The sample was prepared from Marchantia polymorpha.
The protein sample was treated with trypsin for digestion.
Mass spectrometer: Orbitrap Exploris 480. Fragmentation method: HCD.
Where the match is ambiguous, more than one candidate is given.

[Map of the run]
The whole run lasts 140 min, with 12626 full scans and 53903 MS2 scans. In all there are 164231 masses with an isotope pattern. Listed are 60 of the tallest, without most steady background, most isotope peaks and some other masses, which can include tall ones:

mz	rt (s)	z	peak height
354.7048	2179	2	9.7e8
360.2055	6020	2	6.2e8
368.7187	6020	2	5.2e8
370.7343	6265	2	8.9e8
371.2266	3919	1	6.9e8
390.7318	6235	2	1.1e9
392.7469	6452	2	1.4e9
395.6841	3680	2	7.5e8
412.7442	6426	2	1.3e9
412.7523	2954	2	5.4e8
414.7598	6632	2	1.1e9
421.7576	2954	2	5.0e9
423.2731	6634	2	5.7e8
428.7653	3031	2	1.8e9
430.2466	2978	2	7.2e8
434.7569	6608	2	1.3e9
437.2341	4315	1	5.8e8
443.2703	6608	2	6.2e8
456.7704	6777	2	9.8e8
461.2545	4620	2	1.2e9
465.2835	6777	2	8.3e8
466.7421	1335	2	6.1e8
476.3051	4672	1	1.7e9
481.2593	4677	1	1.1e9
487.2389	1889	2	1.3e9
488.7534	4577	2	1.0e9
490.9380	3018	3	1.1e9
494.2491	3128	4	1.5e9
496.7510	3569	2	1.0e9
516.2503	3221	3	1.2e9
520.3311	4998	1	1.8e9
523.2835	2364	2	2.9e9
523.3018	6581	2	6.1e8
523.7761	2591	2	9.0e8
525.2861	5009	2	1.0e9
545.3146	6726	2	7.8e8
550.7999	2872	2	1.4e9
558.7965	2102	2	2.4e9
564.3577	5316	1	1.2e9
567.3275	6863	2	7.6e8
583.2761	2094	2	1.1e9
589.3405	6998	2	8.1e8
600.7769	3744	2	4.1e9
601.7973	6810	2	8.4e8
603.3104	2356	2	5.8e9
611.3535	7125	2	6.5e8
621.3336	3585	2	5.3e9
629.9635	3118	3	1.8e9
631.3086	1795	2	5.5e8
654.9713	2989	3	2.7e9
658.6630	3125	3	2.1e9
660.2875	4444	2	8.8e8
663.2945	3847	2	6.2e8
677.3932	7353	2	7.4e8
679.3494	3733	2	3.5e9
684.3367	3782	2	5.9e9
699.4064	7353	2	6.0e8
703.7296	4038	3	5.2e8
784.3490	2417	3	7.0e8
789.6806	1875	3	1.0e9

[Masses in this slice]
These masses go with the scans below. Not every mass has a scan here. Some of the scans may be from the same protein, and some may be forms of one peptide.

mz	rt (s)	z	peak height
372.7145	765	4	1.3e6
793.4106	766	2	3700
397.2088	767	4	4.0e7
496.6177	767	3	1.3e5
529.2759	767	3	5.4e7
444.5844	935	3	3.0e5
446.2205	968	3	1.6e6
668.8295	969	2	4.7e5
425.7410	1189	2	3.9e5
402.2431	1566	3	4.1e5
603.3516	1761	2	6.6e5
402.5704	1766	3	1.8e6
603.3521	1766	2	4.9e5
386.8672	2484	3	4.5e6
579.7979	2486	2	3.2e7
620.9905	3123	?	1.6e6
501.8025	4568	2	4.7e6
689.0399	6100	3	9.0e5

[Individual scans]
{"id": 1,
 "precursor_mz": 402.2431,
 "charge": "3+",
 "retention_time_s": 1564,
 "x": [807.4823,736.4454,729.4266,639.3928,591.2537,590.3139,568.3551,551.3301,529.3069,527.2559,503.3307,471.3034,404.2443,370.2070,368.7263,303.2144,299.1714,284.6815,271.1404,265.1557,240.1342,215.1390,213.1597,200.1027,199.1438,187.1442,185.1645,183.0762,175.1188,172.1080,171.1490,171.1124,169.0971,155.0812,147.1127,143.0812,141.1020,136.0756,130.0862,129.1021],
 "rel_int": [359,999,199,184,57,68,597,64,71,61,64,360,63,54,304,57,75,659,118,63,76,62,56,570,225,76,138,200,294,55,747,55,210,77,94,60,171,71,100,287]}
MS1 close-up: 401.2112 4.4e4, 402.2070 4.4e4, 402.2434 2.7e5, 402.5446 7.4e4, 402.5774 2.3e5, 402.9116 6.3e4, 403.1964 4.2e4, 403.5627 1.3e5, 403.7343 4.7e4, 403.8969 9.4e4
Peptide call: VVAQAPAPPAKR (prob. 99%)
Source protein: Eukaryotic translation initiation factor 5B (AXG93_4242s1090, A0A176VVP8)
Explained peaks: 141.1020 is internal-AP-CO | 169.0971 is internal-AP | 171.1124 is internal-VA | 171.1490 is a2 | 172.1080 is internal-AQ-CO | 175.1188 is y1 | 199.1438 is b2 | 200.1027 is internal-AQ | 240.1342 is internal-APA | 271.1404 is internal-AQA | 284.6815 is y5++ | 299.1714 is internal-VAQ | 303.2144 is y2 | 368.7263 is y7++ | 370.2070 is internal-VAQA | 404.2443 is y8++ | 471.3034 is y4 | 551.3301 is y5-NH3 | 568.3551 is y5 | 639.3928 is y6 | 736.4454 is y7 | 807.4823 is y8

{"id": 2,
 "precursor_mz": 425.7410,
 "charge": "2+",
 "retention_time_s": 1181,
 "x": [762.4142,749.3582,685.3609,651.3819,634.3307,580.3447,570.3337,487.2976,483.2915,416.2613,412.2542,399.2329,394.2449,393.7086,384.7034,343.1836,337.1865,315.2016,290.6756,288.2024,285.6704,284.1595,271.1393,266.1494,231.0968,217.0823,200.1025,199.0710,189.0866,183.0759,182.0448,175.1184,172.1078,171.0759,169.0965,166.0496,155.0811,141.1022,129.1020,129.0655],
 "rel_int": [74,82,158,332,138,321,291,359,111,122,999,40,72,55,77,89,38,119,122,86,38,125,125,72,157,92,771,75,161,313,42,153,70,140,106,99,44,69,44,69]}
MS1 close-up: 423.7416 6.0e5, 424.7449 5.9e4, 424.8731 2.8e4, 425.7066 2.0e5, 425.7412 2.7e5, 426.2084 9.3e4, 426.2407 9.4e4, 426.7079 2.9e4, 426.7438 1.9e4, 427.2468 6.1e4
Peptide call: AQAPAPPAK (prob. 99%)
Source protein: Eukaryotic translation initiation factor 5B (AXG93_4242s1090, A0A176VVP8)
Explained peaks: 129.1020 is y1-H2O | 141.1022 is internal-AP-CO | 169.0965 is internal-AP | 172.1078 is a2 | 183.0759 is b2-NH3 | 200.1025 is b2 | 266.1494 is internal-PAP | 271.1393 is b3 | 290.6756 is y6++ | 315.2016 is y3 | 337.1865 is internal-APAP | 394.2449 is y4-H2O | 412.2542 is y4 | 483.2915 is y5 | 580.3447 is y6 | 651.3819 is y7 | 762.4142 is y8-NH3

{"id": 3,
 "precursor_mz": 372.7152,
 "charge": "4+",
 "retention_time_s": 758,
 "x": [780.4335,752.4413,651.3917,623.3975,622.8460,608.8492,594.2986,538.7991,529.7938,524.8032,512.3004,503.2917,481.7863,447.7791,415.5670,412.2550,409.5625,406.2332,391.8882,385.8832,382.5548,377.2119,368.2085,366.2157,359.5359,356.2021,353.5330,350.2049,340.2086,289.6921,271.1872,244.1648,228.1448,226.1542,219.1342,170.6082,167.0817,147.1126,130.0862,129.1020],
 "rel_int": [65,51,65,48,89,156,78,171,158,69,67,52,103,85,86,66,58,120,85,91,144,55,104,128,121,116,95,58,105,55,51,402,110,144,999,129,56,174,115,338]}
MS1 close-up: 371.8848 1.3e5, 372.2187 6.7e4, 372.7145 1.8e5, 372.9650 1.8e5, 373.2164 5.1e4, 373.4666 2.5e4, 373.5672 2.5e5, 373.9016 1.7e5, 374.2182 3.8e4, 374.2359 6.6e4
Peptide call: RAAS(-h2o)PEKRPTPAPK (prob. 70%) / RAASPE(-h2o)KRPTPAPK (prob. 15%)
The fragments leave the site open.
Source protein: Eukaryotic translation initiation factor 5B (AXG93_4242s1090, A0A176VVP8)
Explained peaks, taking the likeliest candidate: 129.1020 is y1-H2O | 130.0862 is y1-NH3 | 147.1126 is y1 | 226.1542 is y2-H2O | 228.1448 is b2 | 244.1648 is y2 | 271.1872 is a3 | 359.5359 is b10+++ | 391.8882 is b11+++ | 412.2550 is y4 | 415.5670 is b12+++ | 447.7791 is y8++ | 503.2917 is y9-H2O++ | 512.3004 is y9++ | 529.7938 is b10-H2O++ | 538.7991 is b10++ | 594.2986 is b6 | 622.8460 is b12++

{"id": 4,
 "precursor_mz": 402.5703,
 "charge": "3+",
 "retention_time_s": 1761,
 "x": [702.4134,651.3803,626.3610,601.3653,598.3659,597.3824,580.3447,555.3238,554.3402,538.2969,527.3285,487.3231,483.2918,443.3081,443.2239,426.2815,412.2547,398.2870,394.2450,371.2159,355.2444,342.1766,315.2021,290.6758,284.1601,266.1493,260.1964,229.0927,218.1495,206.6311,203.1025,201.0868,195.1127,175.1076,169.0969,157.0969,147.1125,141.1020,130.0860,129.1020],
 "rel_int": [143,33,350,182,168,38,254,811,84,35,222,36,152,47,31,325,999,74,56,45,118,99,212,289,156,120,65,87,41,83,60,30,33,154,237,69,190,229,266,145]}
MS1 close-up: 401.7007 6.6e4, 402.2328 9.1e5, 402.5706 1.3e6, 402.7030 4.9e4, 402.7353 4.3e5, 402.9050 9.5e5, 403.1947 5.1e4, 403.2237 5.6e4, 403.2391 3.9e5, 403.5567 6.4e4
Against scan 2, the neutral mass is about 355.22 Da heavier. The peaks in common include that scan's y3, y4, y5, y6, y6++ and y7. Shifted by that mass: that scan's b2 to 555.3238 (b5 here), b3 to 626.3610 (b6 here).
Peptide call: RVVAQ(deam)APAPPAK (prob. 99%)
Source protein: Eukaryotic translation initiation factor 5B (AXG93_4242s1090, A0A176VVP8)
Explained peaks: 129.1020 is y1-H2O | 130.0860 is y1-NH3 | 141.1020 is internal-AP-CO | 147.1125 is y1 | 169.0969 is internal-AP | 195.1127 is internal-PP | 201.0868 is internal-AQ(deam) | 206.6311 is y4++ | 218.1495 is y2 | 266.1493 is internal-PAP | 290.6758 is y6++ | 315.2021 is y3 | 355.2444 is b3 | 394.2450 is y4-H2O | 398.2870 is a4 | 412.2547 is y4 | 426.2815 is b4 | 483.2918 is y5 | 527.3285 is a5 | 538.2969 is b5-NH3 | 555.3238 is b5 | 580.3447 is y6 | 598.3659 is a6 | 626.3610 is b6 | 651.3803 is y7

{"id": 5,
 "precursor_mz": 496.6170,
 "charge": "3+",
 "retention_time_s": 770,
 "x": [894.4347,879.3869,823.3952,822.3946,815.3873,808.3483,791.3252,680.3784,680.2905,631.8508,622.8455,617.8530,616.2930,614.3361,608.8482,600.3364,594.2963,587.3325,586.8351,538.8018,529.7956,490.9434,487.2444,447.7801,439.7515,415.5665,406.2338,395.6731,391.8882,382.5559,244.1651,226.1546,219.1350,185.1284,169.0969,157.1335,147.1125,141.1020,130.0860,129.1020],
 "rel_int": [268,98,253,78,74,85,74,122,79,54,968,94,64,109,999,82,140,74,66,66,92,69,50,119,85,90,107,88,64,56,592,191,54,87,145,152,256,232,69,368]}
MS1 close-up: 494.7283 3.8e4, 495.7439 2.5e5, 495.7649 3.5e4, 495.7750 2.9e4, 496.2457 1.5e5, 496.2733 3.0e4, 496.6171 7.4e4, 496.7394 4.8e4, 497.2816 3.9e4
Peptide call: RAAS(-h2o)PEKRPTPAPK (prob. 25%) / RAASPE(-h2o)KRPTPAPK (prob. 15%)
The fragments leave the site open.
Source protein: Eukaryotic translation initiation factor 5B (AXG93_4242s1090, A0A176VVP8), if the peptide is right
Explained peaks, taking the likeliest candidate: 129.1020 is y1-H2O | 130.0860 is y1-NH3 | 147.1125 is y1 | 226.1546 is y2-H2O | 244.1651 is y2 | 439.7515 is b8++ | 447.7801 is y8++ | 490.9434 is parent-NH3+++ | 529.7956 is b10-H2O++ | 538.8018 is b10++ | 587.3325 is b11++ | 594.2963 is b6 | 614.3361 is b12-NH3++ | 622.8455 is b12++

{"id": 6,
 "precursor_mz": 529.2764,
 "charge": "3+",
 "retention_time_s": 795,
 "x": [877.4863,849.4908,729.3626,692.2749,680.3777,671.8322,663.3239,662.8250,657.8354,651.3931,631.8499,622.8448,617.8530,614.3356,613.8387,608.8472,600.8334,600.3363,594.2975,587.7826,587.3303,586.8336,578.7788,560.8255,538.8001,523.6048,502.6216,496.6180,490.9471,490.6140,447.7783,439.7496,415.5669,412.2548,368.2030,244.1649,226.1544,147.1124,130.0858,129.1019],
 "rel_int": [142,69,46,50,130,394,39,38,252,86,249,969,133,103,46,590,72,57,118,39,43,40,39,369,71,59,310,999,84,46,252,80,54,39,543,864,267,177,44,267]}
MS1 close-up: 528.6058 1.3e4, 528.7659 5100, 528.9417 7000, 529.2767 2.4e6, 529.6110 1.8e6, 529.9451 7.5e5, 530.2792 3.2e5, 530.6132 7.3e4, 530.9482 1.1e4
Peptide call: RAAS(ph)PEKRPTPAPK (prob. 95%)
Source protein: Eukaryotic translation initiation factor 5B (AXG93_4242s1090, A0A176VVP8)
Explained peaks: 129.1019 is y1-H2O | 130.0858 is y1-NH3 | 147.1124 is y1 | 226.1544 is y2-H2O | 244.1649 is y2 | 368.2030 is b4-H3PO4 | 412.2548 is y4 | 439.7496 is b8-H3PO4++ | 447.7783 is y8++ | 496.6180 is parent-H3PO4+++ | 523.6048 is parent-NH3+++ | 538.8001 is b10-H3PO4++ | 560.8255 is y10++ | 578.7788 is b10-H2O++ | 587.3303 is b11-H3PO4++ | 587.7826 is b10++ | 594.2975 is b6-H3PO4 | 622.8448 is b12-H3PO4++ | 662.8250 is b12-H2O++ | 663.3239 is b12-NH3++ | 671.8322 is b12++ | 692.2749 is b6

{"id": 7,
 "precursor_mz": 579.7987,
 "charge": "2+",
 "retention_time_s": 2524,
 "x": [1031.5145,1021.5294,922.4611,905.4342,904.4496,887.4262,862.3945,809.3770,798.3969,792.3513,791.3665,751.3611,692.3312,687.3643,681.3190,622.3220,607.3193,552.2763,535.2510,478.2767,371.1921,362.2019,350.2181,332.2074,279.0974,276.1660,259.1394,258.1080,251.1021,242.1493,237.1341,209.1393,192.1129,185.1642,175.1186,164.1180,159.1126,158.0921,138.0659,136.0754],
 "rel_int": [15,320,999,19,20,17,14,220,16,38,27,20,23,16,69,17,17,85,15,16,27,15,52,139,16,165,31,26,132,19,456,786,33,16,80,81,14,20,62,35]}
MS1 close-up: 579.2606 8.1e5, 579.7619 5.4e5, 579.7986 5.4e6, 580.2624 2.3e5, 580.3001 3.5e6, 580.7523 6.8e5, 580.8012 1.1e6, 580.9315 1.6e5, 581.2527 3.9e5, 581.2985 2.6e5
Peptide call: HVIQEFETR (prob. 99%)
Source protein: Eukaryotic translation initiation factor 5B (AXG93_4242s1090, A0A176VVP8)
Explained peaks: 158.0921 is y1-NH3 | 175.1186 is y1 | 209.1393 is a2 | 237.1341 is b2 | 242.1493 is internal-IQ | 258.1080 is internal-QE | 259.1394 is y2-NH3 | 276.1660 is y2 | 332.2074 is b3-H2O | 350.2181 is b3 | 371.1921 is internal-IQE | 478.2767 is b4 | 535.2510 is y4-NH3 | 552.2763 is y4 | 607.3193 is b5 | 681.3190 is y5 | 791.3665 is y6-H2O | 792.3513 is y6-NH3 | 809.3770 is y6 | 904.4496 is y7-H2O | 905.4342 is y7-NH3 | 922.4611 is y7 | 1021.5294 is y8

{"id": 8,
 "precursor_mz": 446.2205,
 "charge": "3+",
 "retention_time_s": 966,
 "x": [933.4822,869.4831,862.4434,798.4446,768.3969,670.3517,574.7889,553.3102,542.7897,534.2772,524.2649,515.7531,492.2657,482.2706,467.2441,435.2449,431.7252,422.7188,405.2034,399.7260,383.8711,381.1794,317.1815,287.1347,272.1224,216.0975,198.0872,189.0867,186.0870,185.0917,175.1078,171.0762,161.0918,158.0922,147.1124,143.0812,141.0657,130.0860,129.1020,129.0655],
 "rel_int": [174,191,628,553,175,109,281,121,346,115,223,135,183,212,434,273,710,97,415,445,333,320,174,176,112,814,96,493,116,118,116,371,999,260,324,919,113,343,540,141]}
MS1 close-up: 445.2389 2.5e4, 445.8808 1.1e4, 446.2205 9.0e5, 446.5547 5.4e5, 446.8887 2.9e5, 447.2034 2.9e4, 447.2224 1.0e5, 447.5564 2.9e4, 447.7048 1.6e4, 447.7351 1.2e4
Peptide call: STTNAPIRN(deam)SM(ox)K (prob. 95%)
Source protein: Eukaryotic translation initiation factor 5B (AXG93_4242s1090, A0A176VVP8)
Explained peaks: 129.1020 is y1-H2O | 130.0860 is y1-NH3 | 147.1124 is y1 | 158.0922 is internal-NA-CO | 161.0918 is a2 | 171.0762 is b2-H2O | 186.0870 is internal-NA | 189.0867 is b2 | 198.0872 is internal-TN-H2O | 216.0975 is internal-TN | 272.1224 is b3-H2O | 287.1347 is internal-TNA | 317.1815 is y3-CH4SO | 381.1794 is y3 | 399.7260 is y7-CH4SO++ | 422.7188 is y7-H2O++ | 431.7252 is y7++ | 435.2449 is y8-CH4SO++ | 467.2441 is y8++ | 482.2706 is internal-PIRN(deam) | 492.2657 is y9-CH4SO++ | 515.7531 is y9-NH3++ | 524.2649 is y9++ | 542.7897 is y10-CH4SO++ | 574.7889 is y10++ | 798.4446 is y7-CH4SO | 862.4434 is y7 | 869.4831 is y8-CH4SO | 933.4822 is y8

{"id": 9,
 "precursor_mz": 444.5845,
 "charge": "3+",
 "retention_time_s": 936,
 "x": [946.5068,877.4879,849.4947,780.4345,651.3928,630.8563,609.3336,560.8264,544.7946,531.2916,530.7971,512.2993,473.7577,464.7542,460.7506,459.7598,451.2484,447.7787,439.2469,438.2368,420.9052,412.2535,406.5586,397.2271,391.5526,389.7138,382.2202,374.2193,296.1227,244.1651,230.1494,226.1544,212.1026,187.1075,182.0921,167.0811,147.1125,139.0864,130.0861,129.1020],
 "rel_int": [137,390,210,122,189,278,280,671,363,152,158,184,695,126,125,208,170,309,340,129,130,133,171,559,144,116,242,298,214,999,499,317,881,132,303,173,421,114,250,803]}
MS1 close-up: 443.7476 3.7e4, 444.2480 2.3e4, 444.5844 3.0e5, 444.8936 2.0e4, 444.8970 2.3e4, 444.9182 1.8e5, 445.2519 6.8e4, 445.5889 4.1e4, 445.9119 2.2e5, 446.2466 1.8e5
Compared with scan 6, this peptide measures about 254.08 Da lighter. Shared peaks include that scan's y1, y2, y4, y8++ and y10++. Moved by the same mass, divided by the ion's charge: scan 6's b10++ to 460.7506 (b9++ here), b12++ to 544.7946 (b11++ here).
Peptide call: AAS(-h2o)PEKRPTPAPK (prob. 85%)
Source protein: Eukaryotic translation initiation factor 5B (AXG93_4242s1090, A0A176VVP8)
Explained peaks: 129.1020 is y1-H2O | 130.0861 is y1-NH3 | 147.1125 is y1 | 212.1026 is b3 | 226.1544 is y2-H2O | 244.1651 is y2 | 296.1227 is internal-S(-h2o)PE | 374.2193 is y10+++ | 397.2271 is y11+++ | 412.2535 is y4 | 420.9052 is y12+++ | 447.7787 is y8++ | 460.7506 is b9++ | 512.2993 is y9++ | 544.7946 is b11++ | 560.8264 is y10++ | 630.8563 is y12++

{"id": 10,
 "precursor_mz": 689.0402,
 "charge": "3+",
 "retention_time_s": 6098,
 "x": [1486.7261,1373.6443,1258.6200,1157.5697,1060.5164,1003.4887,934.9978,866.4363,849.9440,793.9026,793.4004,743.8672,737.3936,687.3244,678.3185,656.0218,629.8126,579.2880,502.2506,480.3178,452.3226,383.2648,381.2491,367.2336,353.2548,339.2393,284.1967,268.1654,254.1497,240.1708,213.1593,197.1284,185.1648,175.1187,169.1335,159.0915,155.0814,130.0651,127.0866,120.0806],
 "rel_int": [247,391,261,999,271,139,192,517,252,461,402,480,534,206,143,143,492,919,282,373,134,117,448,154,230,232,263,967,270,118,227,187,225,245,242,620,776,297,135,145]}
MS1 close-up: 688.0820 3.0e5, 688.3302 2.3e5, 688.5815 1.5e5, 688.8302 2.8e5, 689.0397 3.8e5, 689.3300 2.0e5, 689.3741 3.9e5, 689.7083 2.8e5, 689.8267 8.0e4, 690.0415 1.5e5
Peptide call: VPGLLVIDTPGHESFTNLR (prob. 99%)
Source protein: Eukaryotic translation initiation factor 5B (AXG93_4242s1090, A0A176VVP8)
Explained peaks: 120.0806 is imm. F | 127.0866 is internal-PG-CO | 155.0814 is internal-PG | 169.1335 is a2 | 175.1187 is y1 | 185.1648 is internal-LV-CO | 197.1284 is b2 | 213.1593 is internal-LV | 254.1497 is b3 | 268.1654 is internal-PGL | 284.1967 is internal-GLL | 339.2393 is a4 | 367.2336 is b4 | 381.2491 is internal-PGLL | 383.2648 is internal-GLLV | 452.3226 is a5 | 480.3178 is b5 | 502.2506 is y8++ | 579.2880 is y10++ | 629.8126 is y11++ | 656.0218 is y18+++ | 678.3185 is y12-H2O++ | 687.3244 is y12++ | 737.3936 is y6 | 743.8672 is y13++ | 793.4004 is y14++ | 793.9026 is y14++ M+1 | 849.9440 is y15++ | 866.4363 is y7 | 934.9978 is y17++ | 1003.4887 is y8 | 1060.5164 is y9 | 1157.5697 is y10 | 1258.6200 is y11 | 1373.6443 is y12 | 1486.7261 is y13

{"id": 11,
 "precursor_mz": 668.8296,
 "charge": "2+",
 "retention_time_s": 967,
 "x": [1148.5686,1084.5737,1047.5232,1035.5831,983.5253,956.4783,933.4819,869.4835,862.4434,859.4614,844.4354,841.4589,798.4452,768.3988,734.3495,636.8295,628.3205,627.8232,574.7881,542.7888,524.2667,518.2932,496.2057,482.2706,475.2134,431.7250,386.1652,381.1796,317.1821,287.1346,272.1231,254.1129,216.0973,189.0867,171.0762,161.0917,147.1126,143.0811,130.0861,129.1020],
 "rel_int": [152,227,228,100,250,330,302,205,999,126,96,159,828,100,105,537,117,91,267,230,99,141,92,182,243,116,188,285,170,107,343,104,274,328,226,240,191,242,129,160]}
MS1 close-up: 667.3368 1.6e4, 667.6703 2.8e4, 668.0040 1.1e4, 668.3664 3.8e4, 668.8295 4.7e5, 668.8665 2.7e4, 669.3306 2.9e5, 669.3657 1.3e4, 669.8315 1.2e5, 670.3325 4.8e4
The same neutral mass as scan 8, in a different charge state and at about the same time. Recurring here: scan 8's b2, y1, y3, y7, y7++, y8, y9++ and y10++.
Peptide call: STTNAPIRN(deam)SM(ox)K (prob. 99%)
Source protein: Eukaryotic translation initiation factor 5B (AXG93_4242s1090, A0A176VVP8)
Explained peaks: 129.1020 is y1-H2O | 130.0861 is y1-NH3 | 147.1126 is y1 | 161.0917 is a2 | 171.0762 is b2-H2O | 189.0867 is b2 | 216.0973 is internal-TN | 272.1231 is b3-H2O | 287.1346 is internal-TNA | 317.1821 is y3-CH4SO | 381.1796 is y3 | 386.1652 is b4-H2O | 431.7250 is y7++ | 475.2134 is b5 | 482.2706 is internal-PIRN(deam) | 496.2057 is y4 | 524.2667 is y9++ | 542.7888 is y10-CH4SO++ | 574.7881 is y10++ | 636.8295 is parent-CH4SO++ | 798.4452 is y7-CH4SO | 841.4589 is b8 | 844.4354 is y7-H2O | 862.4434 is y7 | 869.4835 is y8-CH4SO | 933.4819 is y8 | 956.4783 is b9 | 983.5253 is y9-CH4SO | 1047.5232 is y9 | 1084.5737 is y10-CH4SO | 1148.5686 is y10

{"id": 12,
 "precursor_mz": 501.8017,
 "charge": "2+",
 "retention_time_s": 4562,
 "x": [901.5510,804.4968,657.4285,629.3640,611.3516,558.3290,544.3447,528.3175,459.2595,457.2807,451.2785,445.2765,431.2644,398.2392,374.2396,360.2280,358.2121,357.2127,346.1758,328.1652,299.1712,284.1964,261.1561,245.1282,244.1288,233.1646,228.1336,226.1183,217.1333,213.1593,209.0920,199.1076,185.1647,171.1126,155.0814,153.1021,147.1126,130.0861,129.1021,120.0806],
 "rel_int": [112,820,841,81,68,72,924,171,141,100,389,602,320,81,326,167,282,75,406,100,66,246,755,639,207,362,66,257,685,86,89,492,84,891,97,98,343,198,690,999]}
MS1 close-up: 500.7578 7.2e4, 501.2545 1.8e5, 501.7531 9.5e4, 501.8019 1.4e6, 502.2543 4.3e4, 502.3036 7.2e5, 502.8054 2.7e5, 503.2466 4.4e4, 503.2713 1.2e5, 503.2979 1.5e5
Peptide call: TPFIVALNK (prob. 99%)
Source protein: Eukaryotic translation initiation factor 5B (AXG93_4242s1090, A0A176VVP8)
Explained peaks: 120.0806 is imm. F | 129.1021 is y1-H2O | 130.0861 is y1-NH3 | 147.1126 is y1 | 171.1126 is a2 | 185.1647 is internal-IV-CO | 199.1076 is b2 | 213.1593 is internal-IV | 217.1333 is internal-PF-CO | 228.1336 is internal-LN | 244.1288 is y2-NH3 | 245.1282 is internal-PF | 261.1561 is y2 | 284.1964 is internal-IVA | 299.1712 is internal-ALN | 328.1652 is b3-H2O | 346.1758 is b3 | 357.2127 is y3-NH3 | 358.2121 is internal-PFI | 360.2280 is internal-FIV | 374.2396 is y3 | 398.2392 is internal-VALN | 431.2644 is a4 | 445.2765 is y4 | 451.2785 is y8++ | 457.2807 is internal-PFIV | 459.2595 is b4 | 528.3175 is internal-PFIVA | 544.3447 is y5 | 558.3290 is b5 | 611.3516 is b6-H2O | 629.3640 is b6 | 657.4285 is y6 | 804.4968 is y7 | 901.5510 is y8

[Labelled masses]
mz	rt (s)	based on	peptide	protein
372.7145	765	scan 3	RAAS(-h2o)PEKRPTPAPK (site uncertain)	Eukaryotic translation initiation factor 5B (A0A176VVP8)
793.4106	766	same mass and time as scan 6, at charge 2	RAAS(ph)PEKRPTPAPK	Eukaryotic translation initiation factor 5B (A0A176VVP8)
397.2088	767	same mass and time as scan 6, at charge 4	RAAS(ph)PEKRPTPAPK	Eukaryotic translation initiation factor 5B (A0A176VVP8)
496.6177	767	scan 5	RAAS(-h2o)PEKRPTPAPK (only a guess)	Eukaryotic translation initiation factor 5B (A0A176VVP8), if the peptide is right
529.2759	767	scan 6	RAAS(ph)PEKRPTPAPK	Eukaryotic translation initiation factor 5B (A0A176VVP8)
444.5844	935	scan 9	AAS(-h2o)PEKRPTPAPK	Eukaryotic translation initiation factor 5B (A0A176VVP8)
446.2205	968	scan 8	STTNAPIRN(deam)SM(ox)K	Eukaryotic translation initiation factor 5B (A0A176VVP8)
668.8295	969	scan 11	STTNAPIRN(deam)SM(ox)K	Eukaryotic translation initiation factor 5B (A0A176VVP8)
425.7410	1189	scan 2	AQAPAPPAK	Eukaryotic translation initiation factor 5B (A0A176VVP8)
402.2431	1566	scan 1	VVAQAPAPPAKR	Eukaryotic translation initiation factor 5B (A0A176VVP8)
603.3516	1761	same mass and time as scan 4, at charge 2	RVVAQ(deam)APAPPAK	Eukaryotic translation initiation factor 5B (A0A176VVP8)
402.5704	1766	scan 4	RVVAQ(deam)APAPPAK	Eukaryotic translation initiation factor 5B (A0A176VVP8)
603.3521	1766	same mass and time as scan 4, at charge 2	RVVAQ(deam)APAPPAK	Eukaryotic translation initiation factor 5B (A0A176VVP8)
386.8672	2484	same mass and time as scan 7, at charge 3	HVIQEFETR	Eukaryotic translation initiation factor 5B (A0A176VVP8)
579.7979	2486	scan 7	HVIQEFETR	Eukaryotic translation initiation factor 5B (A0A176VVP8)
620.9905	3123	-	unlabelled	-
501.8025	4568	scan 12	TPFIVALNK	Eukaryotic translation initiation factor 5B (A0A176VVP8)
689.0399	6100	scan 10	VPGLLVIDTPGHESFTNLR	Eukaryotic translation initiation factor 5B (A0A176VVP8)

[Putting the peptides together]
- Scans 1, 2, 3, 4, 6, 7, 8, 9, 10, 11 and 12: 9 peptides of Eukaryotic translation initiation factor 5B (AXG93_4242s1090, A0A176VVP8). These scans cover residues 852-877, 1007-1025, 1061-1069, 1078-1089 and 1094-1102 of its 1601 residues. Scan 5 may belong here too.